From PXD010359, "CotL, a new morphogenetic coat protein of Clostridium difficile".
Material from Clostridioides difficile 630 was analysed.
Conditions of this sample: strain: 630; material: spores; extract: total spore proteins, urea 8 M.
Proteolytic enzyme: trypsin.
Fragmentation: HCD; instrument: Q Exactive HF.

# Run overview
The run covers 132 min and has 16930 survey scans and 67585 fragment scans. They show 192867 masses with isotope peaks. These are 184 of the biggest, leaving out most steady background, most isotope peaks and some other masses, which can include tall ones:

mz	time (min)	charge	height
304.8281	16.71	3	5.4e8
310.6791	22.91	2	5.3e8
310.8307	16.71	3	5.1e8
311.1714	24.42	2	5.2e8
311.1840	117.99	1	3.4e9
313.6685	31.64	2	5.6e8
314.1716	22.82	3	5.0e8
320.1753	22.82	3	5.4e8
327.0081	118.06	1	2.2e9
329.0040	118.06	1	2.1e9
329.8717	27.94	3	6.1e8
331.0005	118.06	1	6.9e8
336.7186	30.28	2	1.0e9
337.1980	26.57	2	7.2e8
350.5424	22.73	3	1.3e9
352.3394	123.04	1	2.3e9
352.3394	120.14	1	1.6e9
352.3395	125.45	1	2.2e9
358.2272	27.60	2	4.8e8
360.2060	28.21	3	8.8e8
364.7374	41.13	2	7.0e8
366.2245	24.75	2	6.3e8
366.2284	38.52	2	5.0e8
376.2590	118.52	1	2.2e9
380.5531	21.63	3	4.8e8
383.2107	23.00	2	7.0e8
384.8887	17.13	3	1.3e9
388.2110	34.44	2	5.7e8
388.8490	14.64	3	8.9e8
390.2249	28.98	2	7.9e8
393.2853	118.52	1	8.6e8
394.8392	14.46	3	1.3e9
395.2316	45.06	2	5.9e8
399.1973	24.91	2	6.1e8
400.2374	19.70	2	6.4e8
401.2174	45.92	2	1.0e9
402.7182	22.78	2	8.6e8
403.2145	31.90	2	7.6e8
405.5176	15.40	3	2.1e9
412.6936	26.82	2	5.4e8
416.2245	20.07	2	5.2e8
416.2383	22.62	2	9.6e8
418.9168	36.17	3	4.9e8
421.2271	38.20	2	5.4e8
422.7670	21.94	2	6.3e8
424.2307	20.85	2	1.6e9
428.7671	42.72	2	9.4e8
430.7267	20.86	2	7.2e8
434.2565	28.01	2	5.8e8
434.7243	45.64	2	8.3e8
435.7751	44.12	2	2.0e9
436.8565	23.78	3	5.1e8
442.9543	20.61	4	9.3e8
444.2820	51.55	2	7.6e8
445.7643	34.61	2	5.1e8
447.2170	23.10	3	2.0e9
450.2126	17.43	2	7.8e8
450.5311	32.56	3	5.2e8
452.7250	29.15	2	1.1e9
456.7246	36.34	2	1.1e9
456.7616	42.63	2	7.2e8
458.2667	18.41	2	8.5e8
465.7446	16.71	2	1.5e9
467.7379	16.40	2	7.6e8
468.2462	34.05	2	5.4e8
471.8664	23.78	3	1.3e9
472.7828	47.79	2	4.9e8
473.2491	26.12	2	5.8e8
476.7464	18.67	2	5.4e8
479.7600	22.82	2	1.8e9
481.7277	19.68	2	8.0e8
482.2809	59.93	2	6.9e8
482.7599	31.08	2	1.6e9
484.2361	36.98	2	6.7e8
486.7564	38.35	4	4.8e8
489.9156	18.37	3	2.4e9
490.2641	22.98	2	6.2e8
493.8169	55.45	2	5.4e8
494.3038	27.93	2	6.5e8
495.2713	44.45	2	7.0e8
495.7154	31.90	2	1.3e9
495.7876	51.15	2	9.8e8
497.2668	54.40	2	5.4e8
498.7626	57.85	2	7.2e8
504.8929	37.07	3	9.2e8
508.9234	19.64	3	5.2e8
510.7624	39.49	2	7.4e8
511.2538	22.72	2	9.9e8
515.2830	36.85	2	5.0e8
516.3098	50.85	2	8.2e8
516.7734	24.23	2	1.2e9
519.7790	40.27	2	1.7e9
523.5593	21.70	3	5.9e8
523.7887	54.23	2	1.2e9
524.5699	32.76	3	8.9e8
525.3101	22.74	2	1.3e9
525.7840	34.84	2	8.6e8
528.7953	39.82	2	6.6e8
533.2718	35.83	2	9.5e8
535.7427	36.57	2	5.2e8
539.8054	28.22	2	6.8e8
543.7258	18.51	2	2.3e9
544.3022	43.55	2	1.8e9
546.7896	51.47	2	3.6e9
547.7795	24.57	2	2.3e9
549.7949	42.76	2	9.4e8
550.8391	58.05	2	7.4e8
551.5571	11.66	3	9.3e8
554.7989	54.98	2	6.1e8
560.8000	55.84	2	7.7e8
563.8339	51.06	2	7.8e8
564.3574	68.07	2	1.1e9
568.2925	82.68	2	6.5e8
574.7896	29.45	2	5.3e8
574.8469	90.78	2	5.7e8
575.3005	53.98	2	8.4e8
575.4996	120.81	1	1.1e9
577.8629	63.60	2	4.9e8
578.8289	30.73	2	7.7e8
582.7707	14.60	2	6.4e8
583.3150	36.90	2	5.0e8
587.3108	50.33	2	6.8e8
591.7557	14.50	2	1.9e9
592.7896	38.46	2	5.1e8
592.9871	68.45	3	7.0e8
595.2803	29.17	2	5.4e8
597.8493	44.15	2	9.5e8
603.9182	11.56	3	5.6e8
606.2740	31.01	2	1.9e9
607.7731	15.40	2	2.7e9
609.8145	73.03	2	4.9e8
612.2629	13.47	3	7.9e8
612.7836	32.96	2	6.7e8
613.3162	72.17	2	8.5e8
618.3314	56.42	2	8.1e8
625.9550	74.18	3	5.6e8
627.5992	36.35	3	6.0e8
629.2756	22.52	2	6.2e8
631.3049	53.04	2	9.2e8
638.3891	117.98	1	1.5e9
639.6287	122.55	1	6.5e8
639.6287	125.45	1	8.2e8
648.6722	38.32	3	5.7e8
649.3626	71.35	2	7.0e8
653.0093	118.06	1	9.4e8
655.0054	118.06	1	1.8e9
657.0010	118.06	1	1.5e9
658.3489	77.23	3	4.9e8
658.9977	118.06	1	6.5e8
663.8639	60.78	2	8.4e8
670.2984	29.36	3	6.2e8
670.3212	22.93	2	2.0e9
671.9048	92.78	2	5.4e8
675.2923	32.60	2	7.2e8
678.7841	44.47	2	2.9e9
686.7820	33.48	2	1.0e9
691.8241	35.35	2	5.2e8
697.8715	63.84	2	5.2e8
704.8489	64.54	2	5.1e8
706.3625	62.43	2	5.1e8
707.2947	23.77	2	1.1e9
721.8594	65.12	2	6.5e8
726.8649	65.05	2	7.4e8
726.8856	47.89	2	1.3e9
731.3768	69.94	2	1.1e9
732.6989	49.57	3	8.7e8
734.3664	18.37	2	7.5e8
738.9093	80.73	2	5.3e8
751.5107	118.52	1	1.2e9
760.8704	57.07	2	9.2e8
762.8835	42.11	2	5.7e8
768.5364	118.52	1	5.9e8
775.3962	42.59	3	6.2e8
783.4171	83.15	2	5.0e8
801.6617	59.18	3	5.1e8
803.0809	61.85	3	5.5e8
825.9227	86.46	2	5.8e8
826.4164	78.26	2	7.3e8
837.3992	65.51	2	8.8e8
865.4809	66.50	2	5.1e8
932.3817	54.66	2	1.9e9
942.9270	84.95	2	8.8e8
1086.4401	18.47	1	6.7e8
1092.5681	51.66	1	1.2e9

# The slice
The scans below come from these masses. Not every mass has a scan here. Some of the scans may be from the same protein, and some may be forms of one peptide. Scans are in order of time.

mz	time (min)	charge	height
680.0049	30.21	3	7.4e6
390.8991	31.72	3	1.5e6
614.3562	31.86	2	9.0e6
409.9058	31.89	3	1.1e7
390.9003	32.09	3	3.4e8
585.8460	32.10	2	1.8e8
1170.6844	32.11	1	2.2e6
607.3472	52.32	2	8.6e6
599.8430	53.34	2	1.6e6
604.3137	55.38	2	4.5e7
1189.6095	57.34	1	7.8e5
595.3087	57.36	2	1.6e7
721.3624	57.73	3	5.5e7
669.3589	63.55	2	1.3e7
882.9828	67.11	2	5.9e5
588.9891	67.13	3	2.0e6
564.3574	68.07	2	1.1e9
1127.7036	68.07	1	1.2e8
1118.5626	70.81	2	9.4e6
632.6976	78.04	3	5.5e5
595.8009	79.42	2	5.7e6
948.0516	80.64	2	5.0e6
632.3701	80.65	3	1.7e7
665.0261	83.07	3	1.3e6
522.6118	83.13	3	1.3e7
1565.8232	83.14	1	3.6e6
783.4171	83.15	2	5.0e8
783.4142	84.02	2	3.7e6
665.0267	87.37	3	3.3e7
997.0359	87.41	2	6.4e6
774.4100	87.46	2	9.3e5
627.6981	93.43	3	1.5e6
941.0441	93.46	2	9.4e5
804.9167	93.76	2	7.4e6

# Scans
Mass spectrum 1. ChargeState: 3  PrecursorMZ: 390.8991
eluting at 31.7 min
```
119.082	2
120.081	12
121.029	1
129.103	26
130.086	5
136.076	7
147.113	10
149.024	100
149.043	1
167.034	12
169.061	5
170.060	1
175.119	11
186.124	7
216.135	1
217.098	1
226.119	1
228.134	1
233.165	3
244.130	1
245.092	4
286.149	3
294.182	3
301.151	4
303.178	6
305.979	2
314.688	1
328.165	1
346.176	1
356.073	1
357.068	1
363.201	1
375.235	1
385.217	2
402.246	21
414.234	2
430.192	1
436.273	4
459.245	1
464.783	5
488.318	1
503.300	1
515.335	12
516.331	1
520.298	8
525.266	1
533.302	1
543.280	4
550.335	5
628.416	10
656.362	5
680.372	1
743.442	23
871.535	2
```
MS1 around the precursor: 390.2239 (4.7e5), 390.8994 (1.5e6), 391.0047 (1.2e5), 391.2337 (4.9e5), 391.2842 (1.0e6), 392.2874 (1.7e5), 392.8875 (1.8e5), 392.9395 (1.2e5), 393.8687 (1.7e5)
Matches:
1. IEGKDIIVQR: very strong, 99%
Protein: Electron transfer flavoprotein small subunit (etfB1, Q188I4)
Peak annotations:
- 175.12: y1
- 286.15: y2-NH3
- 301.15: GKD internal
- 303.18: y2
- 402.25: y3
- 414.23: GKDI internal
- 430.19: EGKD internal
- 436.27: y7²⁺
- 464.78: y8²⁺
- 515.34: y4
- 520.30: y9-H2O²⁺
- 525.27: b5-H2O
- 543.28: b5
- 628.42: y5
- 656.36: b6
- 743.44: y6
- 871.54: y7

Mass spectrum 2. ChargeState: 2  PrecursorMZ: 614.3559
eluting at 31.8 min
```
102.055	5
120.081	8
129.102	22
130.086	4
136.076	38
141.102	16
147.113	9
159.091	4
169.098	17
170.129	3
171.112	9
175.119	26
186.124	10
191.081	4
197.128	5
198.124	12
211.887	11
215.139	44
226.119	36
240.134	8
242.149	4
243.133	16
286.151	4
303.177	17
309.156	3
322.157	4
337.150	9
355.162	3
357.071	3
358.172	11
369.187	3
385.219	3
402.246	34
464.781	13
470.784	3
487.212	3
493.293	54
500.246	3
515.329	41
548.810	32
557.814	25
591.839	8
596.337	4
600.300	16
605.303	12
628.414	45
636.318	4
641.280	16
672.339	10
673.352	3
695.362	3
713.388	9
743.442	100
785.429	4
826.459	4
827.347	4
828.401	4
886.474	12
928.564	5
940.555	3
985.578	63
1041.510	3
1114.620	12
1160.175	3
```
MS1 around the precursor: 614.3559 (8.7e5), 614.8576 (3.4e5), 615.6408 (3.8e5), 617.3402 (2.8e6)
Relative to scan 1, this peptide measures about 57.02 Da heavier. The peaks in common include scan 1's y1, y2, y3, y4, y5 and y6. Moved by the same mass, divided by the ion's charge: that scan's b5 to 600.30, b6 to 713.39, y7 to 928.56, y7²⁺ to 464.78, y8²⁺ to 493.29.
Matches:
1. IEGK[Carbamidomethyl]DIIVQR: strong, 90%
Protein: Electron transfer flavoprotein small subunit (etfB1, Q188I4)
Peak annotations:
- 102.06: imm. E
- 175.12: y1
- 215.14: a2
- 243.13: b2
- 286.15: y2-NH3
- 303.18: y2
- 358.17: GK[Carbamidomethyl]D internal
- 385.22: y3-NH3
- 402.25: y3
- 464.78: y7²⁺
- 487.21: EGK[Carbamidomethyl]D internal
- 493.29: y8²⁺
- 515.33: y4
- 548.81: y9-H2O²⁺
- 557.81: y9²⁺
- 600.30: b5
- 628.41: y5
- 713.39: b6
- 743.44: y6
- 826.46: b7
- 928.56: y7
- 985.58: y8
- 1114.62: y9

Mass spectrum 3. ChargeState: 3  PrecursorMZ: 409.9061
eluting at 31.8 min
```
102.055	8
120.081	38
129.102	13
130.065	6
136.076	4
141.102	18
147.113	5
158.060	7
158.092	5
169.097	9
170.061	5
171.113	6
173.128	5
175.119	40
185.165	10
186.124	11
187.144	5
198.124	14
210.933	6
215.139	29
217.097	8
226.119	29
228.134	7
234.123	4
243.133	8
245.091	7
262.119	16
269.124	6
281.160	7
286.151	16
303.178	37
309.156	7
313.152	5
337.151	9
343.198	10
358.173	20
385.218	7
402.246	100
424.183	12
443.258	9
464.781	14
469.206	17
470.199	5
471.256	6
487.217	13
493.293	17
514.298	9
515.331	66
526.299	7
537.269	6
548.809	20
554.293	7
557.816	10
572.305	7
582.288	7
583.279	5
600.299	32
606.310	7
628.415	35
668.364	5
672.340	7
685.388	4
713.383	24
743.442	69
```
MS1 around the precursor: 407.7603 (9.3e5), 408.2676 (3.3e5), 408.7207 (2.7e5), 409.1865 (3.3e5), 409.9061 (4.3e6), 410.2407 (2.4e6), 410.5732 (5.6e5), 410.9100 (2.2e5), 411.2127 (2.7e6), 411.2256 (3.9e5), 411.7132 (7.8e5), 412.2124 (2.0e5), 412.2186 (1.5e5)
The same neutral mass as scan 2, in a different charge state and at about the same time. Shared peaks include scan 2's y2, y3, y4, y5, y6, y7²⁺, y8²⁺ and y9²⁺.
Matches:
1. IEGK[Carbamidomethyl]DIIVQR: moderate, 70%
2. [Carbamidomethyl]-IEGKDIIVQR: very weak, 20%
Protein: Electron transfer flavoprotein small subunit (etfB1, Q188I4)
Peak annotations for the first candidate:
- 102.06: imm. E
- 158.09: y1-NH3
- 175.12: y1
- 215.14: a2
- 228.13: VQ internal
- 243.13: b2
- 286.15: y2-NH3
- 303.18: y2
- 358.17: GK[Carbamidomethyl]D internal
- 385.22: y3-NH3
- 402.25: y3
- 464.78: y7²⁺
- 471.26: GK[Carbamidomethyl]DI internal
- 487.22: EGK[Carbamidomethyl]D internal
- 493.29: y8²⁺
- 515.33: y4
- 548.81: y9-H2O²⁺
- 557.82: y9²⁺
- 572.31: a5
- 582.29: b5-H2O
- 583.28: b5-NH3
- 600.30: b5
- 628.42: y5
- 685.39: a6
- 713.38: b6
- 743.44: y6

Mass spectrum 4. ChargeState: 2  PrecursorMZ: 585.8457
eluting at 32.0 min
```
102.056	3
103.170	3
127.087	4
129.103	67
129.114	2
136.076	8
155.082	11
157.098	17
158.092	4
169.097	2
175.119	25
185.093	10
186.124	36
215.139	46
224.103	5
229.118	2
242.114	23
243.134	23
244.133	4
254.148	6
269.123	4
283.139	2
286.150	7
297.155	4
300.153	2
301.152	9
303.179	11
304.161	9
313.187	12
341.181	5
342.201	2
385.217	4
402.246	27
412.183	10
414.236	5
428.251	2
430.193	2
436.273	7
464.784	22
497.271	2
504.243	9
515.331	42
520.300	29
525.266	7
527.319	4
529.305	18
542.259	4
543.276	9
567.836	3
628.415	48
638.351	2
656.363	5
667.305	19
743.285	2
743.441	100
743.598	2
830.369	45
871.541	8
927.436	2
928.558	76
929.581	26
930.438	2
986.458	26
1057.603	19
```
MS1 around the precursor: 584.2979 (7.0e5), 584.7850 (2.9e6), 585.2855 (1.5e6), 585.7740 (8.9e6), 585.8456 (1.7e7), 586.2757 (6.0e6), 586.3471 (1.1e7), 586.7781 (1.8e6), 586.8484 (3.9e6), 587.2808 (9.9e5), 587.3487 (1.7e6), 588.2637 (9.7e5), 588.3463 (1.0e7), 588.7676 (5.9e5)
Same neutral mass as scan 1, in a different charge state and at about the same time. Shared peaks include that scan's y2, y3, y4, y5, y6, y7, y7²⁺ and y8²⁺.
Matches:
1. IEGKDIIVQR: very strong, 99%
Protein: Electron transfer flavoprotein small subunit (etfB1, Q188I4)
Peak annotations:
- 102.06: imm. E
- 129.11: imm. R
- 158.09: y1-NH3
- 175.12: y1
- 186.12: GK internal
- 215.14: a2
- 229.12: DI internal
- 243.13: b2
- 286.15: y2-NH3
- 300.15: b3
- 301.15: GKD internal
- 303.18: y2
- 342.20: DII internal
- 385.22: y3-NH3
- 402.25: y3
- 414.24: GKDI internal
- 428.25: b4
- 430.19: EGKD internal
- 436.27: y7²⁺
- 464.78: y8²⁺
- 515.33: y4
- 520.30: y9-H2O²⁺
- 525.27: b5-H2O
- 529.31: y9²⁺
- 543.28: b5
- 628.42: y5
- 638.35: b6-H2O
- 656.36: b6
- 743.44: y6
- 871.54: y7
- 928.56: y8
- 1057.60: y9
Likely interfering peptide: SPGVYYAEER, charge 2, m/z 585.77; its peaks: b2 185.09, b3 242.11, y2 304.16, b4 341.18, b5 504.24, b6 667.31, y6 830.37, y8 986.46

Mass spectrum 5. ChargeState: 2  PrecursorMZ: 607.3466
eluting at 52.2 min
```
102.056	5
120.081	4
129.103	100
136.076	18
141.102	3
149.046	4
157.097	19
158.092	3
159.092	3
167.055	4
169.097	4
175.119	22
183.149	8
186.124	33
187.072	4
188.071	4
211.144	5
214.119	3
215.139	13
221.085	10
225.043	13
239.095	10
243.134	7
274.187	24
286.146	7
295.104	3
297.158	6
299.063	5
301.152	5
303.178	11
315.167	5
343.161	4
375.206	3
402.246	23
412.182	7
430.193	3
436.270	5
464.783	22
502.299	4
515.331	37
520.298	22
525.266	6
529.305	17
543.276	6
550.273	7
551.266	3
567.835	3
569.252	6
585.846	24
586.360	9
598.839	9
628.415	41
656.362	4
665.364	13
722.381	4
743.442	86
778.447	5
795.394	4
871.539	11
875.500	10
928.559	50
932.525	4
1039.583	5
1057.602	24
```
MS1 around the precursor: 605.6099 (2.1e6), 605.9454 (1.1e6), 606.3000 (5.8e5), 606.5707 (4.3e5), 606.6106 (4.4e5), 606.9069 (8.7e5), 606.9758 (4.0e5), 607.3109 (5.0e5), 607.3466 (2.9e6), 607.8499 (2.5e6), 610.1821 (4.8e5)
Against scan 2, this peptide measures about 14.02 Da lighter. Shared peaks include scan 2's y1, y2, y3, y4, y5 and y6.
Matches:
1. [Carbamyl]-IEGKDIIVQR: strong, 90%
Protein: Electron transfer flavoprotein small subunit (etfB1, Q188I4)
Peak annotations:
- 102.06: imm. E
- 129.10: a1
- 157.10: b1
- 158.09: y1-NH3
- 175.12: y1
- 186.12: GK internal
- 187.07: EG internal
- 301.15: GKD internal
- 303.18: y2
- 315.17: a3
- 343.16: b3
- 402.25: y3
- 430.19: EGKD internal
- 436.27: y7²⁺
- 464.78: y8²⁺
- 515.33: y4
- 520.30: b9²⁺
- 529.31: y9²⁺
- 569.25: b5-NH3
- 598.84: precursor-NH3²⁺
- 628.42: y5
- 743.44: y6
- 871.54: y7
- 928.56: y8
- 1039.58: b9
- 1057.60: y9

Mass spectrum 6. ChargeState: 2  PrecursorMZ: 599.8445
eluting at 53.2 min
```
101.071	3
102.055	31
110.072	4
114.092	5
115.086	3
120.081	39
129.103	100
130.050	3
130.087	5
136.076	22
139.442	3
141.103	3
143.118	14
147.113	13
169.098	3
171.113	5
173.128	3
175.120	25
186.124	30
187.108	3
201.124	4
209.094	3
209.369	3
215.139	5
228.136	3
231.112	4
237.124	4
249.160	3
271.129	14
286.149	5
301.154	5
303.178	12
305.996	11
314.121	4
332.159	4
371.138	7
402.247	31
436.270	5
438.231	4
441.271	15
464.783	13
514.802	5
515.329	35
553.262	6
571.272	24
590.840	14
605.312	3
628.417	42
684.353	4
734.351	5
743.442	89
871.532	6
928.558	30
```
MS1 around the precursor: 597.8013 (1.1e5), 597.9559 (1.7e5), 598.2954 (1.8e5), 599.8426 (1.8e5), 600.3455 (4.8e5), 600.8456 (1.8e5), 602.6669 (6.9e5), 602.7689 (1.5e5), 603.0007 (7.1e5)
Compared with scan 4, the neutral mass is about 28.00 Da heavier. Shared peaks include that scan's y3, y4, y5, y6, y7, y7²⁺, y8 and y8²⁺. Shifted by that mass: that scan's b2 to 271.13, b5 to 571.27, b6 to 684.35.
Matches:
1. [Formyl]-IEGKDIIVQR: strong, 90%
Protein: Electron transfer flavoprotein small subunit (etfB1, Q188I4)
Peak annotations:
- 101.07: imm. Q
- 102.06: imm. E
- 114.09: a1
- 175.12: y1
- 186.12: GK internal
- 228.14: VQ internal
- 271.13: b2
- 286.15: y2-NH3
- 301.15: GKD internal
- 303.18: y2
- 402.25: y3
- 436.27: y7²⁺
- 438.23: b4-H2O
- 441.27: DIIV internal
- 464.78: y8²⁺
- 515.33: y4
- 553.26: b5-H2O
- 571.27: b5
- 590.84: precursor-H2O²⁺
- 628.42: y5
- 684.35: b6
- 743.44: y6
- 871.53: y7
- 928.56: y8

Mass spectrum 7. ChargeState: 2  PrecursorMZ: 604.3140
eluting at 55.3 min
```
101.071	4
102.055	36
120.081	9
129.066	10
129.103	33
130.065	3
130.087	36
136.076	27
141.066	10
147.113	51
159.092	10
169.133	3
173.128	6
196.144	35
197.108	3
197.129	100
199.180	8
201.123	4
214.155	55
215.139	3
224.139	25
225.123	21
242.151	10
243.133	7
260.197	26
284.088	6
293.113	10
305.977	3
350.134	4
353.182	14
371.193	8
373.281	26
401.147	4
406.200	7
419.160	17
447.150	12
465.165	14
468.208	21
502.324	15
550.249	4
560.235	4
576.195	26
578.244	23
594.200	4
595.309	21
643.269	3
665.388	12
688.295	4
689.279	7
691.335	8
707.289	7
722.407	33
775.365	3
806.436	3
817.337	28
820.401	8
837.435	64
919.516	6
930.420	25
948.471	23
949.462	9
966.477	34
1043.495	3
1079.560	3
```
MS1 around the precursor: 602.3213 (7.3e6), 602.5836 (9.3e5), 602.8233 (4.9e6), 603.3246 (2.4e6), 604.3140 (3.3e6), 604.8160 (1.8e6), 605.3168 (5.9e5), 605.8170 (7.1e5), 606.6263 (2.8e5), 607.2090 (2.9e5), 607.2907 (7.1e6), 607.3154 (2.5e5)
Matches:
1. QLEDGYELIK: very strong, 99%
Protein: Electron transfer flavoprotein small subunit (etfB1, Q188I4)
Peak annotations:
- 101.07: a1
- 102.06: imm. E
- 129.10: y1-H2O
- 130.09: y1-NH3
- 136.08: imm. Y
- 147.11: y1
- 214.16: a2
- 215.14: LE-CO internal
- 224.14: b2-H2O
- 225.12: b2-NH3
- 242.15: b2
- 243.13: LE internal
- 260.20: y2
- 293.11: YE internal
- 350.13: GYE internal
- 353.18: b3-H2O
- 371.19: b3
- 373.28: y3
- 406.20: YEL internal
- 465.17: EDGY internal
- 468.21: b4-H2O
- 502.32: y4
- 595.31: precursor-H2O²⁺
- 665.39: y5
- 688.30: b6-H2O
- 689.28: b6-NH3
- 722.41: y6
- 817.34: b7-H2O
- 820.40: y7-NH3
- 837.44: y7
- 930.42: b8-H2O
- 948.47: y8-H2O
- 966.48: y8
- 1043.50: b9-H2O
- 1079.56: y9

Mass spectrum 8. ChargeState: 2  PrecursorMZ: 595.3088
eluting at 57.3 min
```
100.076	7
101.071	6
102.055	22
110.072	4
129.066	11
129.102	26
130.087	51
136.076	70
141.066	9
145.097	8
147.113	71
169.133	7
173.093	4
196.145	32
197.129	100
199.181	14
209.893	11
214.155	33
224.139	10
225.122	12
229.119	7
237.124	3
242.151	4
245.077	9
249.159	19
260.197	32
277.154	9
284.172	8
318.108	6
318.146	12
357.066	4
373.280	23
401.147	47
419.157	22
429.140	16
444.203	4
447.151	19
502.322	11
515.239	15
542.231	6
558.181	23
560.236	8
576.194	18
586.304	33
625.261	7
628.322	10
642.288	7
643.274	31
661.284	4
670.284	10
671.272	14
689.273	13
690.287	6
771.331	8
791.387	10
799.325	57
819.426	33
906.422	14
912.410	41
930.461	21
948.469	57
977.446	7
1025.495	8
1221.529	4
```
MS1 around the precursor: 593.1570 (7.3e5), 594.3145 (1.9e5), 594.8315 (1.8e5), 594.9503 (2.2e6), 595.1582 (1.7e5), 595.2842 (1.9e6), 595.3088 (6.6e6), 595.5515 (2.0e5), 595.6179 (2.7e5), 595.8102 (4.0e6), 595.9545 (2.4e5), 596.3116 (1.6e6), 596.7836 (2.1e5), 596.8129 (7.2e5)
Against scan 7, the neutral mass is about 18.01 Da lighter. Shared peaks include that scan's b2, y1, y2, y3 and y4. Shifted by that mass: scan 7's y7 to 819.43, y8 to 948.47.
Matches:
1. QLED[Dehydrated]GYELIK: strong, 85%
Protein: Electron transfer flavoprotein small subunit (etfB1, Q188I4)
Peak annotations:
- 101.07: a1
- 102.06: imm. E
- 129.10: y1-H2O
- 130.09: y1-NH3
- 136.08: imm. Y
- 147.11: y1
- 214.16: a2
- 224.14: b2-H2O
- 225.12: b2-NH3
- 242.15: b2
- 260.20: y2
- 318.11: D[Dehydrated]GY internal
- 373.28: y3
- 447.15: ED[Dehydrated]GY internal
- 502.32: y4
- 586.30: precursor-H2O²⁺
- 670.28: b6-H2O
- 671.27: b6-NH3
- 799.33: b7-H2O
- 819.43: y7
- 912.41: b8-H2O
- 930.46: y8-H2O
- 948.47: y8
- 1025.50: b9-H2O

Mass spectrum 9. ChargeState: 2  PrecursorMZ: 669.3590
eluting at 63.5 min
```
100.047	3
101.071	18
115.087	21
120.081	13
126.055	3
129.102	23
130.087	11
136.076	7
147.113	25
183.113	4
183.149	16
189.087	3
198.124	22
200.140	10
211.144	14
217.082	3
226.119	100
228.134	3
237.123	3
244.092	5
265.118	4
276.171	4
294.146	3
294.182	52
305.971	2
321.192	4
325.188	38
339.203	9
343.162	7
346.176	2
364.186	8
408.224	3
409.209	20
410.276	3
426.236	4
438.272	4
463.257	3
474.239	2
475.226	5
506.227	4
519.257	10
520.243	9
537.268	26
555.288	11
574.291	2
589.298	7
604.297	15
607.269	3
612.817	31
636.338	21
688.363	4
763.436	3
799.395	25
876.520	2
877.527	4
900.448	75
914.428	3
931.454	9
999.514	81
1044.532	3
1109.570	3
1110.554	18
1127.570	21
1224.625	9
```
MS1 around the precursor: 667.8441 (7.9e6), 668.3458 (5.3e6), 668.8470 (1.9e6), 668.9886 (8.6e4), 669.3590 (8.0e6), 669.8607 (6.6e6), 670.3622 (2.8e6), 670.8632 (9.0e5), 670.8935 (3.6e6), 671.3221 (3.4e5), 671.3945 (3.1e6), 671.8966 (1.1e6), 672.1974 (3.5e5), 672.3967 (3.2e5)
Matches:
1. IPQVTYVQDFK: very strong, 99%
Protein: Electron transfer flavoprotein small subunit (etfB1, Q188I4)
Peak annotations:
- 101.07: imm. Q
- 120.08: imm. F
- 129.10: y1-H2O
- 130.09: y1-NH3
- 136.08: imm. Y
- 147.11: y1
- 183.15: a2
- 198.12: PQ-CO internal
- 200.14: QV-CO internal
- 211.14: b2
- 226.12: PQ internal
- 228.13: QV internal
- 237.12: TY-CO internal
- 244.09: QD internal
- 265.12: TY internal
- 276.17: y2-H2O
- 294.18: y2
- 321.19: b3-H2O
- 325.19: PQV internal
- 339.20: b3
- 343.16: VQD internal
- 346.18: VTY-H2O internal
- 364.19: VTY internal
- 409.21: y3
- 410.28: a4
- 426.24: PQVT internal
- 438.27: b4
- 463.26: VTYV internal
- 506.23: YVQD internal
- 519.26: y4-H2O
- 520.24: y4-NH3
- 537.27: y4
- 555.29: y9-H2O²⁺
- 589.30: PQVTY internal
- 612.82: y10²⁺
- 636.34: y5
- 688.36: PQVTYV internal
- 799.40: y6
- 900.45: y7
- 999.51: y8
- 1044.53: b9
- 1109.57: y9-H2O
- 1110.55: y9-NH3
- 1127.57: y9
- 1224.63: y10

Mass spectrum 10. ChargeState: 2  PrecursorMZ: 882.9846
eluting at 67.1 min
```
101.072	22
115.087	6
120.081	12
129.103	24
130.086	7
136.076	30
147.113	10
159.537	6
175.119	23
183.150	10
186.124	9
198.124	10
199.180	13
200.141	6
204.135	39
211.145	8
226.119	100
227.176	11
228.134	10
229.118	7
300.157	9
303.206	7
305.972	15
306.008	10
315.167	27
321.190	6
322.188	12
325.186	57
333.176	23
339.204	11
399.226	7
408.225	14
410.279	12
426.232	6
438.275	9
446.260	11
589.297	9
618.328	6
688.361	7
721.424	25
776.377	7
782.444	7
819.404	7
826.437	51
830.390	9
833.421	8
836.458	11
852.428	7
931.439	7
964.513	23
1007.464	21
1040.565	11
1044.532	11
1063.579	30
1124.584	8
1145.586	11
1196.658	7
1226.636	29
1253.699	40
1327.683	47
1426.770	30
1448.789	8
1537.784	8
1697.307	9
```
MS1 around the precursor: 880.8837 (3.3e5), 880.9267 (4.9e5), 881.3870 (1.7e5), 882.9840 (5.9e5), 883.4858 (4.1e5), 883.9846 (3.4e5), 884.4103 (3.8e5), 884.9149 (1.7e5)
Relative to scan 9, this peptide measures about 427.25 Da heavier. Shared peaks include that scan's b2, b3, b4, b9 and y1. Shifted by that mass: that scan's y2 to 721.42 (y6 here), y3 to 836.46 (y7 here), y4 to 964.51 (y8 here), y5 to 1063.58 (y9 here), y6 to 1226.64 (y10 here).
Matches:
1. IPQVTYVQDFKIEGK: very strong, 99%
Protein: Electron transfer flavoprotein small subunit (etfB1, Q188I4)
Peak annotations:
- 101.07: imm. Q
- 120.08: imm. F
- 129.10: y1-H2O
- 130.09: y1-NH3
- 136.08: imm. Y
- 147.11: y1
- 183.15: a2
- 186.12: y2-H2O
- 198.12: PQ-CO internal
- 200.14: QV-CO internal
- 204.14: y2
- 211.15: b2
- 226.12: PQ internal
- 228.13: QV internal
- 300.16: IEG internal
- 315.17: y3-H2O
- 321.19: b3-H2O
- 325.19: PQV internal
- 333.18: y3
- 339.20: b3
- 410.28: a4
- 426.23: PQVT internal
- 438.28: b4
- 446.26: y4
- 589.30: PQVTY internal
- 721.42: y6
- 826.44: y14²⁺
- 836.46: y7
- 964.51: y8
- 1044.53: b9
- 1063.58: y9
- 1226.64: y10
- 1327.68: y11
- 1426.77: y12
- 1537.78: y13-NH3

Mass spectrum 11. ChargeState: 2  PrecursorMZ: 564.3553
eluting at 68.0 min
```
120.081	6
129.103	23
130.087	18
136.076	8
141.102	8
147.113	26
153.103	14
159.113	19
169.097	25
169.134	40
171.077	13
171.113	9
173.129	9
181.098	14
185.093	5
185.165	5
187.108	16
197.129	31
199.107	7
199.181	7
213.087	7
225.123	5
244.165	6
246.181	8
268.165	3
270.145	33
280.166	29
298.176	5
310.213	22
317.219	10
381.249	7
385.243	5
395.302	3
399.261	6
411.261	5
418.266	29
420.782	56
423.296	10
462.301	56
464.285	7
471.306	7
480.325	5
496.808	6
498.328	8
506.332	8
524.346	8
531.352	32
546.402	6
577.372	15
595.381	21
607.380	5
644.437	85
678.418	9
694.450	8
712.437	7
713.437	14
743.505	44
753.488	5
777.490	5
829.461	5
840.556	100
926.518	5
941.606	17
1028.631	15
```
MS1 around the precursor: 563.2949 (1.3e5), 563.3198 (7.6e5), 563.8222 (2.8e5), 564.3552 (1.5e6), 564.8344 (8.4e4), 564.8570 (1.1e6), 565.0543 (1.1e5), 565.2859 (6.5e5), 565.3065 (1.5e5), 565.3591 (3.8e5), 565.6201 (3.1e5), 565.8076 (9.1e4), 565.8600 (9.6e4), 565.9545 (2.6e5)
Matches:
1. VSTPVLLTAVK: very strong, 99%
Protein: Electron transfer flavoprotein small subunit (etfB1, Q188I4)
Peak annotations:
- 129.10: y1-H2O
- 130.09: y1-NH3
- 147.11: y1
- 159.11: a2
- 169.10: b2-H2O
- 169.13: PV-CO internal
- 171.11: AV internal
- 181.10: TP-H2O internal
- 187.11: b2
- 197.13: PV internal
- 199.11: TP internal
- 246.18: y2
- 270.15: b3-H2O
- 280.17: TPV-H2O internal
- 298.18: TPV internal
- 310.21: PVL internal
- 317.22: y3
- 385.24: LTAV internal
- 399.26: LLTA internal
- 411.26: TPVL internal
- 418.27: y4
- 420.78: y8²⁺
- 423.30: PVLL internal
- 462.30: y9-H2O²⁺
- 471.31: y9²⁺
- 524.35: PVLLT internal
- 531.35: y5
- 595.38: PVLLTA internal
- 644.44: y6
- 743.51: y7
- 840.56: y8
- 941.61: y9
- 1028.63: y10

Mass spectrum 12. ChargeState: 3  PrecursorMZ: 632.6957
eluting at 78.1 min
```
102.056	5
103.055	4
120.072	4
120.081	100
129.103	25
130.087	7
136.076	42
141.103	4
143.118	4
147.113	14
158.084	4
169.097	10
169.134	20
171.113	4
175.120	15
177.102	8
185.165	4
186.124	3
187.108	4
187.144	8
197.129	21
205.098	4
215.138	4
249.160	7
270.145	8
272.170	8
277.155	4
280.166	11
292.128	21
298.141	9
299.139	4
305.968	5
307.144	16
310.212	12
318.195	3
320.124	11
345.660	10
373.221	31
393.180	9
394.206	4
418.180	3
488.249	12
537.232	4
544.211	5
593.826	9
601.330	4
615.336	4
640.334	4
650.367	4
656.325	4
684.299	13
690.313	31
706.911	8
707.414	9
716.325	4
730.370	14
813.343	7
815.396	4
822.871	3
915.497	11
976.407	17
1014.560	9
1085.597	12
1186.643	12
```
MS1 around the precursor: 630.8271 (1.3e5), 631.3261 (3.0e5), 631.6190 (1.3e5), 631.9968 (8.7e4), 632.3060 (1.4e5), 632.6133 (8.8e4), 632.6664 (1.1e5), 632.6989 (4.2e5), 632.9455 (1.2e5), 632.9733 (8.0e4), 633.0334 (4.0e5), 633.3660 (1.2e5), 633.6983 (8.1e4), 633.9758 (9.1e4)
Relative to scan 11, this peptide measures about 768.37 Da heavier. Recurring here: scan 11's b2. Shifted by that mass: scan 11's y1 to 915.50 (y7 here), y2 to 1014.56 (y8 here), y3 to 1085.60 (y9 here), y4 to 1186.64 (y10 here).
Matches:
1. VSTPVLLTAVK[Carboxymethyl]ELNTPR: moderate, 70%
Protein: Electron transfer flavoprotein small subunit (etfB1, Q188I4), if the peptide is right
Peak annotations:
- 102.06: imm. E
- 169.10: b2-H2O
- 175.12: y1
- 187.11: b2
- 270.15: b3-H2O
- 272.17: y2
- 310.21: PVL internal
- 373.22: y3
- 593.83: y10²⁺
- 650.37: y11²⁺
- 706.91: y12²⁺
- 707.41: y12²⁺ M+1
- 915.50: y7
- 1014.56: y8
- 1085.60: y9
- 1186.64: y10

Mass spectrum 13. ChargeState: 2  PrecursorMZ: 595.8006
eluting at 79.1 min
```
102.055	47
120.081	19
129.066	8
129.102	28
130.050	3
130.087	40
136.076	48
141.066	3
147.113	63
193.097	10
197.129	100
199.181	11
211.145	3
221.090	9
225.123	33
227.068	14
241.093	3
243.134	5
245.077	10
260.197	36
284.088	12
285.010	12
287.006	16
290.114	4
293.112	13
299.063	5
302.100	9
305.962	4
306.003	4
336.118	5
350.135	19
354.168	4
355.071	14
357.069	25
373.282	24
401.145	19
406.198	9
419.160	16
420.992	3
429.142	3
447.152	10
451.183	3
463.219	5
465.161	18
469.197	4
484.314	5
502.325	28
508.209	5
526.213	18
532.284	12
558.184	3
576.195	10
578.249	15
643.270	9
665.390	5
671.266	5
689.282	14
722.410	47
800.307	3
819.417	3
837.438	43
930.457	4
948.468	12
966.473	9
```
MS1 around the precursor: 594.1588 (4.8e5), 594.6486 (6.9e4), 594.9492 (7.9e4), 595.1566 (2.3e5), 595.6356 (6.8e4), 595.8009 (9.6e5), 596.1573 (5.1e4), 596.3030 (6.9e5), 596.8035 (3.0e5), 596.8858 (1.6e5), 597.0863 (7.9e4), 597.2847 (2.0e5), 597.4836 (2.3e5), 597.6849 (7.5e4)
Against scan 7, the neutral mass is about 17.03 Da lighter. Shared peaks include scan 7's y1, y2, y3, y4, y5, y6, y7 and y8. Shifted by that mass: that scan's b2 to 225.12, b3 to 354.17.
Matches:
1. [Gln->pyro-Glu]-QLEDGYELIK: very strong, 99%
Protein: Electron transfer flavoprotein small subunit (etfB1, Q188I4)
Peak annotations:
- 102.06: imm. E
- 129.10: y1-H2O
- 130.09: y1-NH3
- 136.08: imm. Y
- 147.11: y1
- 197.13: a2
- 225.12: b2
- 227.07: ED-H2O internal
- 243.13: LE internal
- 245.08: ED internal
- 260.20: y2
- 284.09: EDG-H2O internal
- 293.11: YE internal
- 302.10: EDG internal
- 336.12: DGY internal
- 350.14: GYE internal
- 354.17: b3
- 373.28: y3
- 406.20: YEL internal
- 451.18: b4-H2O
- 463.22: GYEL internal
- 465.16: EDGY internal
- 469.20: b4
- 484.31: y4-H2O
- 502.33: y4
- 508.21: b5-H2O
- 526.21: b5
- 665.39: y5
- 671.27: b6-H2O
- 689.28: b6
- 722.41: y6
- 800.31: b7-H2O
- 819.42: y7-H2O
- 837.44: y7
- 948.47: y8-H2O
- 966.47: y8

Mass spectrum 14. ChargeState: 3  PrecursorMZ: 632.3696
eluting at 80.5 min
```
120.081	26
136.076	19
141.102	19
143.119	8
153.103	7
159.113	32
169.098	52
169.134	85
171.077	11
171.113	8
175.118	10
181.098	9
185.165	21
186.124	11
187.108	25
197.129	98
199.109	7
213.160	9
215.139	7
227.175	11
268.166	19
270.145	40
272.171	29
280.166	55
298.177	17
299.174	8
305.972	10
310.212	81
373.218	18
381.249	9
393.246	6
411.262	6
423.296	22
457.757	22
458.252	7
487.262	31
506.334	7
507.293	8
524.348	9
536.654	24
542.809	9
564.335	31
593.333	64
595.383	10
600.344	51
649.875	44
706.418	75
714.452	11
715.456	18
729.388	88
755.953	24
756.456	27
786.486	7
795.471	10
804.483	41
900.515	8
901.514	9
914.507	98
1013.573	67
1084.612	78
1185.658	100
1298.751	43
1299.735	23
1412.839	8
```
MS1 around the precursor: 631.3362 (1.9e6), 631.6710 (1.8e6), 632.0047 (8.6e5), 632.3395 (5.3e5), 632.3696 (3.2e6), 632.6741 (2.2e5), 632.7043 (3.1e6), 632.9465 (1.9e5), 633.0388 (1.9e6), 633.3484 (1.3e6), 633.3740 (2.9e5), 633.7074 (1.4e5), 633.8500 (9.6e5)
Against scan 11, the neutral mass is about 767.39 Da heavier. Shared peaks include that scan's b2. Moved by the same mass: scan 11's y1 to 914.51 (y7 here), y2 to 1013.57 (y8 here), y3 to 1084.61 (y9 here), y4 to 1185.66 (y10 here), y5 to 1298.75 (y11 here).
Matches:
1. VSTPVLLTAVK[Carbamidomethyl]ELNTPR: strong, 90%
Protein: Electron transfer flavoprotein small subunit (etfB1, Q188I4)
Peak annotations:
- 143.12: AV-CO internal
- 159.11: a2
- 169.10: b2-H2O
- 169.13: PV-CO internal
- 171.11: AV internal
- 175.12: y1
- 181.10: TP-H2O internal
- 185.17: VL-CO internal
- 187.11: b2
- 197.13: PV internal
- 199.11: TP internal
- 213.16: VL internal
- 215.14: LT internal
- 227.18: LL internal
- 270.15: b3-H2O
- 272.17: y2
- 280.17: TPV-H2O internal
- 298.18: TPV internal
- 310.21: PVL internal
- 373.22: y3
- 411.26: TPVL internal
- 423.30: PVLL internal
- 457.76: y7²⁺
- 487.26: y4
- 507.29: y8²⁺
- 524.35: PVLLT internal
- 536.65: y14³⁺
- 542.81: y9²⁺
- 593.33: y10²⁺
- 595.38: PVLLTA internal
- 600.34: y5
- 649.88: y11²⁺
- 706.42: y12²⁺
- 729.39: y6
- 755.95: y13²⁺
- 756.46: y13²⁺ M+1
- 795.47: y14-H2O²⁺
- 804.48: y14²⁺
- 914.51: y7
- 1013.57: y8
- 1084.61: y9
- 1185.66: y10
- 1298.75: y11

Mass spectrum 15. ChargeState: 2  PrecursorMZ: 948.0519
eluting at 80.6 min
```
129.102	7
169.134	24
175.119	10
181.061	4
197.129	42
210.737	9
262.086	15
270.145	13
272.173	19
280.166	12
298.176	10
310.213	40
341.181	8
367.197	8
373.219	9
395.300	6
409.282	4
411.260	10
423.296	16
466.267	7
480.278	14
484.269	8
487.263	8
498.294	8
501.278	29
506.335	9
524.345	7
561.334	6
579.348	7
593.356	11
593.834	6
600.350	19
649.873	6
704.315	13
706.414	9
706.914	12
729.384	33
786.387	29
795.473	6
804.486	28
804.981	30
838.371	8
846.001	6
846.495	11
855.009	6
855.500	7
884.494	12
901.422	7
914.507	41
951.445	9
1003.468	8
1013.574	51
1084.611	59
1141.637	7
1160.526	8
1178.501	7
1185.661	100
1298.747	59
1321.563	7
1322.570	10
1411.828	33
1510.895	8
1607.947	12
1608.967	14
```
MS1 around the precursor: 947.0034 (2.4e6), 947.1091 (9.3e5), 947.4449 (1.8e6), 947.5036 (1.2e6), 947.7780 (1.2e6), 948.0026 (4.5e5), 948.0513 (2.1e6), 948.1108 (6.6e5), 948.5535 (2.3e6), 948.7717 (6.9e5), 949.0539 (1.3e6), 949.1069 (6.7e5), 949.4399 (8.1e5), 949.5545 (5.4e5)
Same neutral mass as scan 14, in a different charge state and at about the same time. Recurring here: that scan's y7, y8, y9, y10, y11, y11²⁺, y12²⁺ and y14²⁺.
Matches:
1. VSTPVLLTAVK[Carbamidomethyl]ELNTPR: strong, 90%
Protein: Electron transfer flavoprotein small subunit (etfB1, Q188I4)
Peak annotations:
- 169.13: PV-CO internal
- 175.12: y1
- 197.13: PV internal
- 270.15: b3-H2O
- 272.17: y2
- 280.17: TPV-H2O internal
- 298.18: TPV internal
- 310.21: PVL internal
- 367.20: b4-H2O
- 373.22: y3
- 411.26: TPVL internal
- 423.30: PVLL internal
- 466.27: b5-H2O
- 484.27: b5
- 487.26: y4
- 498.29: y8-H2O²⁺
- 524.35: PVLLT internal
- 579.35: b6-H2O
- 600.35: y5
- 649.87: y11²⁺
- 706.41: y12²⁺
- 706.91: y12²⁺ M+1
- 729.38: y6
- 795.47: y14-H2O²⁺
- 804.49: y14²⁺
- 846.00: y15-H2O²⁺
- 846.50: y15-NH3²⁺
- 855.01: y15²⁺
- 914.51: y7
- 1013.57: y8
- 1084.61: y9
- 1185.66: y10
- 1298.75: y11
- 1411.83: y12
- 1510.90: y13
- 1607.95: y14

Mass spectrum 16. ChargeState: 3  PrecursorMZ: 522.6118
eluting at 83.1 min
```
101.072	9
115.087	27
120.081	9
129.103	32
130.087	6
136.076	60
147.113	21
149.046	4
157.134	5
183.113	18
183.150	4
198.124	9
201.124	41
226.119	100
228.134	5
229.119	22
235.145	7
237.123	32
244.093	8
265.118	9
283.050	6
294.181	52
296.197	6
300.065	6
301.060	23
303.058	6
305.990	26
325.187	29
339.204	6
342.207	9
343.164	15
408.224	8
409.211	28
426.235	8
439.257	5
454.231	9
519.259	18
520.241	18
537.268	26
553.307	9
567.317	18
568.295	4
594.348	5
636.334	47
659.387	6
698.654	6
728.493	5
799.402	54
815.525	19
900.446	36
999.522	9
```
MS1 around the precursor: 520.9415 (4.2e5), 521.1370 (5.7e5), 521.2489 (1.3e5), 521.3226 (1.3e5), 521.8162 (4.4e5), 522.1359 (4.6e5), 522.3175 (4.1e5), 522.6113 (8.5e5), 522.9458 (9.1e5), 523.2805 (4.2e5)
Against scan 9, this peptide measures about 228.11 Da heavier. Shared peaks include scan 9's y1, y2, y3, y4, y5, y6, y7 and y8. Shifted by that mass: that scan's b2 to 439.26 (b4 here), b3 to 567.32 (b5 here).
Matches:
1. LDIPQVTYVQDFK: very strong, 99%
Protein: Electron transfer flavoprotein small subunit (etfB1, Q188I4)
Peak annotations:
- 101.07: imm. Q
- 120.08: imm. F
- 129.10: y1-H2O
- 130.09: y1-NH3
- 136.08: imm. Y
- 147.11: y1
- 198.12: PQ-CO internal
- 201.12: a2
- 226.12: PQ internal
- 228.13: QV internal
- 229.12: b2
- 237.12: TY-CO internal
- 244.09: QD internal
- 265.12: TY internal
- 294.18: y2
- 325.19: PQV internal
- 339.20: IPQ internal
- 342.21: b3
- 343.16: VQD internal
- 409.21: y3
- 426.24: PQVT internal
- 439.26: b4
- 454.23: DIPQ internal
- 519.26: y4-H2O
- 520.24: y4-NH3
- 537.27: y4
- 567.32: b5
- 636.33: y5
- 799.40: y6
- 900.45: y7
- 999.52: y8

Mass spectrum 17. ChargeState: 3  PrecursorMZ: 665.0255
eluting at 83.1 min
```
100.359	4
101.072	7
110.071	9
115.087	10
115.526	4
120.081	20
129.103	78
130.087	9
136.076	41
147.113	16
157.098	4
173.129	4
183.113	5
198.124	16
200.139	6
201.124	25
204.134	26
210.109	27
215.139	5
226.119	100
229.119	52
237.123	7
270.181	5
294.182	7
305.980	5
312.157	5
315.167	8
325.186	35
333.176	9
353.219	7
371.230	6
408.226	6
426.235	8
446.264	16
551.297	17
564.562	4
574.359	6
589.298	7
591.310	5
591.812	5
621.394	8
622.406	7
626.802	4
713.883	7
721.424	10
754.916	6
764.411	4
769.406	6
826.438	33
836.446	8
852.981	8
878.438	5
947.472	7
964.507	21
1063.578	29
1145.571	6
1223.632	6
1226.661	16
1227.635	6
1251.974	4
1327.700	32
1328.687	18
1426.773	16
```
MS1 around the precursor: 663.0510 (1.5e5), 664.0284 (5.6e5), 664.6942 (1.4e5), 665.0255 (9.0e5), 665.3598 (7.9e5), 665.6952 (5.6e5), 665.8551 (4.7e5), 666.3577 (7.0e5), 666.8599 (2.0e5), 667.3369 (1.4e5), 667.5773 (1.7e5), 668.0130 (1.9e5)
Against scan 10, this peptide measures about 228.10 Da heavier. The peaks in common include scan 10's y6, y7, y8, y9, y10, y11, y12 and y14²⁺.
Matches:
1. LDIPQVTYVQDFKIEGK: very strong, 99%
Protein: Electron transfer flavoprotein small subunit (etfB1, Q188I4)
Peak annotations:
- 101.07: imm. Q
- 120.08: imm. F
- 129.10: y1-H2O
- 130.09: y1-NH3
- 136.08: imm. Y
- 147.11: y1
- 198.12: PQ-CO internal
- 201.12: a2
- 204.13: y2
- 226.12: PQ internal
- 229.12: b2
- 315.17: y3-H2O
- 325.19: PQV internal
- 333.18: y3
- 353.22: KIE-H2O internal
- 371.23: KIE internal
- 426.24: PQVT internal
- 446.26: y4
- 551.30: y14³⁺
- 574.36: y5
- 589.30: PQVTY internal
- 713.88: y12²⁺
- 721.42: y6
- 769.41: y13-NH3²⁺
- 826.44: y14²⁺
- 836.45: y7
- 947.47: y8-NH3
- 964.51: y8
- 1063.58: y9
- 1226.66: y10
- 1327.70: y11
- 1426.77: y12

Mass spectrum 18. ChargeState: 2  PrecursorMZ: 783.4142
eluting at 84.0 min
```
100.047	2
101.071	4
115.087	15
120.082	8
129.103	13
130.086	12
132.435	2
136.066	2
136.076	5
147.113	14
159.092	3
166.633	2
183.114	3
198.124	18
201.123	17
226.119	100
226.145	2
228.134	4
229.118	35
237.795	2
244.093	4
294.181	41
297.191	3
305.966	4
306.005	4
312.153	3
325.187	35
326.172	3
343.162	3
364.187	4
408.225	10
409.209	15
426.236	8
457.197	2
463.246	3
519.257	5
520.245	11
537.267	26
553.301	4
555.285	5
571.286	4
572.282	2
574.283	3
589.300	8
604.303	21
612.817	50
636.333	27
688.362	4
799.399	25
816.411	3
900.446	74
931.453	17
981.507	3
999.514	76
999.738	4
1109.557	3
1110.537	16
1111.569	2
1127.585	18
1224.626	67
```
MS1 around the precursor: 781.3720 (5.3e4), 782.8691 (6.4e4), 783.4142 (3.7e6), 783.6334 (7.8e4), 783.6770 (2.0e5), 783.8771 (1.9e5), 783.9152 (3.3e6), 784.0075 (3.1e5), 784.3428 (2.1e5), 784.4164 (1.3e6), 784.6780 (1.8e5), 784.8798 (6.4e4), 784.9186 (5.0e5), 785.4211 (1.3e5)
Same neutral mass as scan 16, in a different charge state. Recurring here: that scan's y1, y2, y3, y4, y5, y6, y7 and y8.
Matches:
1. LDIPQVTYVQDFK: very strong, 99%
Protein: Electron transfer flavoprotein small subunit (etfB1, Q188I4)
Peak annotations:
- 101.07: imm. Q
- 120.08: imm. F
- 129.10: y1-H2O
- 130.09: y1-NH3
- 136.08: imm. Y
- 147.11: y1
- 198.12: PQ-CO internal
- 201.12: a2
- 226.12: PQ internal
- 228.13: QV internal
- 229.12: b2
- 244.09: QD internal
- 294.18: y2
- 325.19: PQV internal
- 326.17: DIP internal
- 343.16: VQD internal
- 364.19: VTY internal
- 409.21: y3
- 426.24: PQVT internal
- 519.26: y4-H2O
- 520.25: y4-NH3
- 537.27: y4
- 555.29: y9-H2O²⁺
- 589.30: PQVTY internal
- 604.30: y10-NH3²⁺
- 612.82: y10²⁺
- 636.33: y5
- 688.36: PQVTYV internal
- 799.40: y6
- 900.45: y7
- 981.51: y8-H2O
- 999.51: y8
- 1109.56: y9-H2O
- 1110.54: y9-NH3
- 1224.63: y10

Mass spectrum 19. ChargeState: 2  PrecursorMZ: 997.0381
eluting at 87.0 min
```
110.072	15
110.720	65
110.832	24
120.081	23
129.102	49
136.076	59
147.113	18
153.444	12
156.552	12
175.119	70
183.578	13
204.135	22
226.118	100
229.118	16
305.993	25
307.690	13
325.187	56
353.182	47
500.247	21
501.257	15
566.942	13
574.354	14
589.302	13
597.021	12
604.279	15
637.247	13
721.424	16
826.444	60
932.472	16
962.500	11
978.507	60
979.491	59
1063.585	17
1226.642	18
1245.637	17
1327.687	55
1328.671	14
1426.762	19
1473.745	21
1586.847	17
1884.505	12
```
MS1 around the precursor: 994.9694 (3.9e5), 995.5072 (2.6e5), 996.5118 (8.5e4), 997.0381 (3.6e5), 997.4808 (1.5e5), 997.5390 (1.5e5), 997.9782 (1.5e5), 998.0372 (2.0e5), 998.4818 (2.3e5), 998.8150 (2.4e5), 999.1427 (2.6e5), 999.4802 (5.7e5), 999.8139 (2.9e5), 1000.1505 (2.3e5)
Same neutral mass as scan 17, in a different charge state, but 4 min later. The peaks in common include that scan's y2, y5, y6, y9, y10, y11, y12 and y14²⁺.
Matches:
1. LDIPQVTYVQDFKIEGK: very strong, 99%
Protein: Electron transfer flavoprotein small subunit (etfB1, Q188I4)
Peak annotations:
- 120.08: imm. F
- 129.10: y1-H2O
- 136.08: imm. Y
- 147.11: y1
- 204.14: y2
- 229.12: b2
- 325.19: PQV internal
- 574.35: y5
- 589.30: PQVTY internal
- 721.42: y6
- 826.44: y14²⁺
- 1063.59: y9
- 1226.64: y10
- 1327.69: y11
- 1426.76: y12

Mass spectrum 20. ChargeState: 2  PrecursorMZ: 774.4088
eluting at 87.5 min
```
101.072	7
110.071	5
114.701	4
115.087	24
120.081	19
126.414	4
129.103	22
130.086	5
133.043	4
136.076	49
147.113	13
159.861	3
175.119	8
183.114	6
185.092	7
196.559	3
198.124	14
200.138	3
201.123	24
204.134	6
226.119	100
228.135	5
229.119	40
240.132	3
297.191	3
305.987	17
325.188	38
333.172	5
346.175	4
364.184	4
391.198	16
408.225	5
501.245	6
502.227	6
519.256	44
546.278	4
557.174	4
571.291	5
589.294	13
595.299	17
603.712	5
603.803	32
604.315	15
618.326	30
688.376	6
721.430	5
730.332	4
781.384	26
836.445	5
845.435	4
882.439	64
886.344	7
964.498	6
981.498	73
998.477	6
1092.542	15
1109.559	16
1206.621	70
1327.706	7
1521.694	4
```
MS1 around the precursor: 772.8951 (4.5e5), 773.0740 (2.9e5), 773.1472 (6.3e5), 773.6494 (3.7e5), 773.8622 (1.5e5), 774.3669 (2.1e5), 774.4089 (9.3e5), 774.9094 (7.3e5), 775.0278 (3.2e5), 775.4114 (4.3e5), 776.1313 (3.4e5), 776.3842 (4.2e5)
Relative to scan 16, the neutral mass is about 18.01 Da lighter. Shared peaks include scan 16's b2 and y1. Shifted by that mass: scan 16's y3 to 391.20, y4 to 519.26, y5 to 618.33, y6 to 781.38, y7 to 882.44.
Matches:
1. LDIPQVTYVQD[Dehydrated]FK: strong, 90%
Protein: Electron transfer flavoprotein small subunit (etfB1, Q188I4)
Peak annotations:
- 101.07: imm. Q
- 120.08: imm. F
- 129.10: y1-H2O
- 130.09: y1-NH3
- 136.08: imm. Y
- 147.11: y1
- 198.12: PQ-CO internal
- 200.14: QV-CO internal
- 201.12: a2
- 226.12: PQ internal
- 228.14: QV internal
- 229.12: b2
- 325.19: PQV internal
- 391.20: y3
- 501.25: y4-H2O
- 502.23: y4-NH3
- 519.26: y4
- 546.28: y9-H2O²⁺
- 589.29: PQVTY internal
- 595.30: y10-NH3²⁺
- 603.80: y10²⁺
- 618.33: y5
- 781.38: y6
- 882.44: y7
- 981.50: y8
- 1092.54: y9-NH3
- 1109.56: y9
- 1206.62: y10

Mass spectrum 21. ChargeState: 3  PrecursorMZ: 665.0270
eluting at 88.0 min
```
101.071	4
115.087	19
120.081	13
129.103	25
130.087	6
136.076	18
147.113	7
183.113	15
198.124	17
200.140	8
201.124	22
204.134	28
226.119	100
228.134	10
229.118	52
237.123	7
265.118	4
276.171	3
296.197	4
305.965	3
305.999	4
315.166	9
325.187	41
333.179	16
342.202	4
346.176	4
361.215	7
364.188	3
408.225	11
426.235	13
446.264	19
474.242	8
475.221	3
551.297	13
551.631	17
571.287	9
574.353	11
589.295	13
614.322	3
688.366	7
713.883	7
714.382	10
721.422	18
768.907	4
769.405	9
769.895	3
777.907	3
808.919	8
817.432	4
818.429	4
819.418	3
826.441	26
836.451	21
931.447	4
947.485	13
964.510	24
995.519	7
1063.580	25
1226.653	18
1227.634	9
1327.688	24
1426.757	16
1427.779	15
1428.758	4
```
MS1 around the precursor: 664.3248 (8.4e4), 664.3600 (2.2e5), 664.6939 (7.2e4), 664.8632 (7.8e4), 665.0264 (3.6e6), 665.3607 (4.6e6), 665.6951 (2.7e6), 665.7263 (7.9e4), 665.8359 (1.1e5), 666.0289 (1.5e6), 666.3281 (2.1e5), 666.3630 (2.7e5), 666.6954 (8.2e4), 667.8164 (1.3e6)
The same neutral mass as scan 19, at another charge. The peaks in common include scan 19's y2, y5, y6, y9, y10, y11, y12 and y14²⁺.
Matches:
1. LDIPQVTYVQDFKIEGK: very strong, 99%
Protein: Electron transfer flavoprotein small subunit (etfB1, Q188I4)
Peak annotations:
- 101.07: imm. Q
- 120.08: imm. F
- 129.10: y1-H2O
- 130.09: y1-NH3
- 136.08: imm. Y
- 147.11: y1
- 198.12: PQ-CO internal
- 200.14: QV-CO internal
- 201.12: a2
- 204.13: y2
- 226.12: PQ internal
- 228.13: QV internal
- 229.12: b2
- 237.12: TY-CO internal
- 265.12: TY internal
- 276.17: FK internal
- 315.17: y3-H2O
- 325.19: PQV internal
- 333.18: y3
- 342.20: b3
- 346.18: VTY-H2O internal
- 361.22: y6²⁺
- 364.19: VTY internal
- 426.24: PQVT internal
- 446.26: y4
- 474.24: y8-NH3²⁺
- 551.30: y14³⁺
- 551.63: y14³⁺ M+1
- 574.35: y5
- 589.30: PQVTY internal
- 688.37: PQVTYV internal
- 713.88: y12²⁺
- 714.38: y12²⁺ M+1
- 721.42: y6
- 768.91: y13-H2O²⁺
- 769.41: y13-NH3²⁺
- 777.91: y13²⁺
- 817.43: y14-H2O²⁺
- 819.42: y7-NH3
- 826.44: y14²⁺
- 836.45: y7
- 947.49: y8-NH3
- 964.51: y8
- 1063.58: y9
- 1226.65: y10
- 1327.69: y11
- 1426.76: y12

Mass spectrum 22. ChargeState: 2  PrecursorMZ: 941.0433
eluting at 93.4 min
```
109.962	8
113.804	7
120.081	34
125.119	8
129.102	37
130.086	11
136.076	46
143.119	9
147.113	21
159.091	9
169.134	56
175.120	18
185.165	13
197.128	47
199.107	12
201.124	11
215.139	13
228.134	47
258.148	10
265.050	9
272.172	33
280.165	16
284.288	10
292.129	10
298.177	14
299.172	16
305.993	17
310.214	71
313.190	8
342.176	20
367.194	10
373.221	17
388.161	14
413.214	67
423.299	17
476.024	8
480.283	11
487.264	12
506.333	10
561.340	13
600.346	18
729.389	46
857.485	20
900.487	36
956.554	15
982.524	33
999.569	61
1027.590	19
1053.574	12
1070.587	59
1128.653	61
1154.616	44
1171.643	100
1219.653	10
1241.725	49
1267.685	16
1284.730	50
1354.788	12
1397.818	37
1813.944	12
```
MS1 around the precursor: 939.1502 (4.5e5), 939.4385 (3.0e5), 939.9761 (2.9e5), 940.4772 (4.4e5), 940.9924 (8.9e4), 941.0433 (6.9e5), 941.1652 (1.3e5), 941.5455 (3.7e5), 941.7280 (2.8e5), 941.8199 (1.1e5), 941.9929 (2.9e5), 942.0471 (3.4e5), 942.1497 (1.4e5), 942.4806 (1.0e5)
Compared with scan 14, this peptide measures about 14.01 Da lighter. Recurring here: scan 14's y1, y2, y3, y4, y5 and y6. Moved by the same mass: scan 14's y7 to 900.49, y8 to 999.57, y9 to 1070.59, y10 to 1171.64, y11 to 1284.73.
Matches:
1. VSTPVLLTAVK[Carbamyl]ELNTPR: strong, 90%
Protein: Electron transfer flavoprotein small subunit (etfB1, Q188I4)
Peak annotations:
- 175.12: y1
- 272.17: y2
- 280.17: TPV-H2O internal
- 298.18: TPV internal
- 310.21: PVL internal
- 367.19: b4-H2O
- 373.22: y3
- 423.30: PVLL internal
- 487.26: y4
- 600.35: y5
- 729.39: y6
- 900.49: y7
- 982.52: y8-NH3
- 999.57: y8
- 1053.57: y9-NH3
- 1070.59: y9
- 1154.62: y10-NH3
- 1171.64: y10
- 1267.69: y11-NH3
- 1284.73: y11
- 1397.82: y12

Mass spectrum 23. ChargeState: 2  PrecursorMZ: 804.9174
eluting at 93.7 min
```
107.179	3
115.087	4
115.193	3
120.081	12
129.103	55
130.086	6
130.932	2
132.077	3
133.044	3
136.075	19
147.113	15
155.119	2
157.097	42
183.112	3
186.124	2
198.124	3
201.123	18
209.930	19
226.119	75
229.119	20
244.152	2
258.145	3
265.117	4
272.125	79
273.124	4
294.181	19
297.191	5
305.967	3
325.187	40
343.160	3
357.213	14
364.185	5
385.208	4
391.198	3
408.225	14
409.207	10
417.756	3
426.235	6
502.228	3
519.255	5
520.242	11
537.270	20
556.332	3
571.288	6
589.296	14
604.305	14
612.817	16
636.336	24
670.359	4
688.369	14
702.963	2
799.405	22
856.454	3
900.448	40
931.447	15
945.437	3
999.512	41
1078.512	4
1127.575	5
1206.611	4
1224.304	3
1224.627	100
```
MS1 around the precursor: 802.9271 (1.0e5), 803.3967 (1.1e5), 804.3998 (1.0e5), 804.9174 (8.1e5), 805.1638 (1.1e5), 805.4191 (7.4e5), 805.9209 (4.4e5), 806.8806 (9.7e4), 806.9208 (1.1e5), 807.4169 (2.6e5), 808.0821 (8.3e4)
Compared with scan 18, the neutral mass is about 43.01 Da heavier. Shared peaks include that scan's y3, y4, y5, y6, y7, y8, y10 and y10²⁺. Moved by the same mass: that scan's b2 to 272.13.
Matches:
1. [Carbamyl]-LDIPQVTYVQDFK: strong, 85%
Protein: Electron transfer flavoprotein small subunit (etfB1, Q188I4)
Peak annotations:
- 120.08: imm. F
- 129.10: a1
- 130.09: y1-NH3
- 136.08: imm. Y
- 147.11: y1
- 157.10: b1
- 183.11: VT-H2O internal
- 198.12: PQ-CO internal
- 201.12: VT internal
- 226.12: PQ internal
- 229.12: DI internal
- 265.12: TY internal
- 272.13: b2
- 294.18: y2
- 325.19: PQV internal
- 343.16: VQD internal
- 357.21: a3
- 364.19: VTY internal
- 385.21: b3
- 391.20: y3-H2O
- 409.21: y3
- 426.24: PQVT internal
- 519.26: y4-H2O
- 520.24: y4-NH3
- 537.27: y4
- 589.30: PQVTY internal
- 604.31: y10-NH3²⁺
- 612.82: y10²⁺
- 636.34: y5
- 688.37: PQVTYV internal
- 799.41: y6
- 900.45: y7
- 999.51: y8
- 1127.58: y9
- 1206.61: y10-H2O
- 1224.63: y10

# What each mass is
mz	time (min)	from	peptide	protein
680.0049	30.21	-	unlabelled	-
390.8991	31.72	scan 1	IEGKDIIVQR	etfB1
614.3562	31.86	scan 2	IEGK[Carbamidomethyl]DIIVQR	etfB1
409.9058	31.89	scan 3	IEGK[Carbamidomethyl]DIIVQR (site uncertain)	etfB1
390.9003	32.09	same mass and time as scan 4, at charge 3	IEGKDIIVQR	etfB1
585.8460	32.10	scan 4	IEGKDIIVQR	etfB1
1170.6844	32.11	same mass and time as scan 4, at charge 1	IEGKDIIVQR	etfB1
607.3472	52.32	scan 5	[Carbamyl]-IEGKDIIVQR	etfB1
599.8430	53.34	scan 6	[Formyl]-IEGKDIIVQR	etfB1
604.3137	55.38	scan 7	QLEDGYELIK	etfB1
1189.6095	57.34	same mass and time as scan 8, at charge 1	QLED[Dehydrated]GYELIK	etfB1
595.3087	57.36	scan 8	QLED[Dehydrated]GYELIK	etfB1
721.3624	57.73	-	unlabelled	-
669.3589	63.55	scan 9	IPQVTYVQDFK	etfB1
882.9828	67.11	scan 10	IPQVTYVQDFKIEGK	etfB1
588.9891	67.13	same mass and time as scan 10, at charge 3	IPQVTYVQDFKIEGK	etfB1
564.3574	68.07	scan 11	VSTPVLLTAVK	etfB1
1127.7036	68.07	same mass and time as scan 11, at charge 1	VSTPVLLTAVK	etfB1
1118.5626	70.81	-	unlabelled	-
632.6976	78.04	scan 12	VSTPVLLTAVK[Carboxymethyl]ELNTPR (uncertain)	etfB1, if the peptide is right
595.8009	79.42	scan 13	[Gln->pyro-Glu]-QLEDGYELIK	etfB1
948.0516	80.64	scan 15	VSTPVLLTAVK[Carbamidomethyl]ELNTPR	etfB1
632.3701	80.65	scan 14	VSTPVLLTAVK[Carbamidomethyl]ELNTPR	etfB1
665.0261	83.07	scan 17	LDIPQVTYVQDFKIEGK	etfB1
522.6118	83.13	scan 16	LDIPQVTYVQDFK	etfB1
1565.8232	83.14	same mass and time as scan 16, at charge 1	LDIPQVTYVQDFK	etfB1
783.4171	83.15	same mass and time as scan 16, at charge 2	LDIPQVTYVQDFK	etfB1
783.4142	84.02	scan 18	LDIPQVTYVQDFK	etfB1
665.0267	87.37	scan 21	LDIPQVTYVQDFKIEGK	etfB1
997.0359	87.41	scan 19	LDIPQVTYVQDFKIEGK	etfB1
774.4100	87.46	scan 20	LDIPQVTYVQD[Dehydrated]FK	etfB1
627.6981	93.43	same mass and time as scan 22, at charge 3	VSTPVLLTAVK[Carbamyl]ELNTPR	etfB1
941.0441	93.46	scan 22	VSTPVLLTAVK[Carbamyl]ELNTPR	etfB1
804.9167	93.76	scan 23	[Carbamyl]-LDIPQVTYVQDFK	etfB1

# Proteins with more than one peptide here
- Scans 1, 2, 3, 4, 5, 6, 7, 8, 9, 10, 11, 13, 14, 15, 16, 17, 18, 19, 20, 21, 22 and 23: 8 peptides of Electron transfer flavoprotein small subunit (etfB1, Q188I4). These scans cover residues 137-186 of its 261 residues. Scan 12 may belong here too.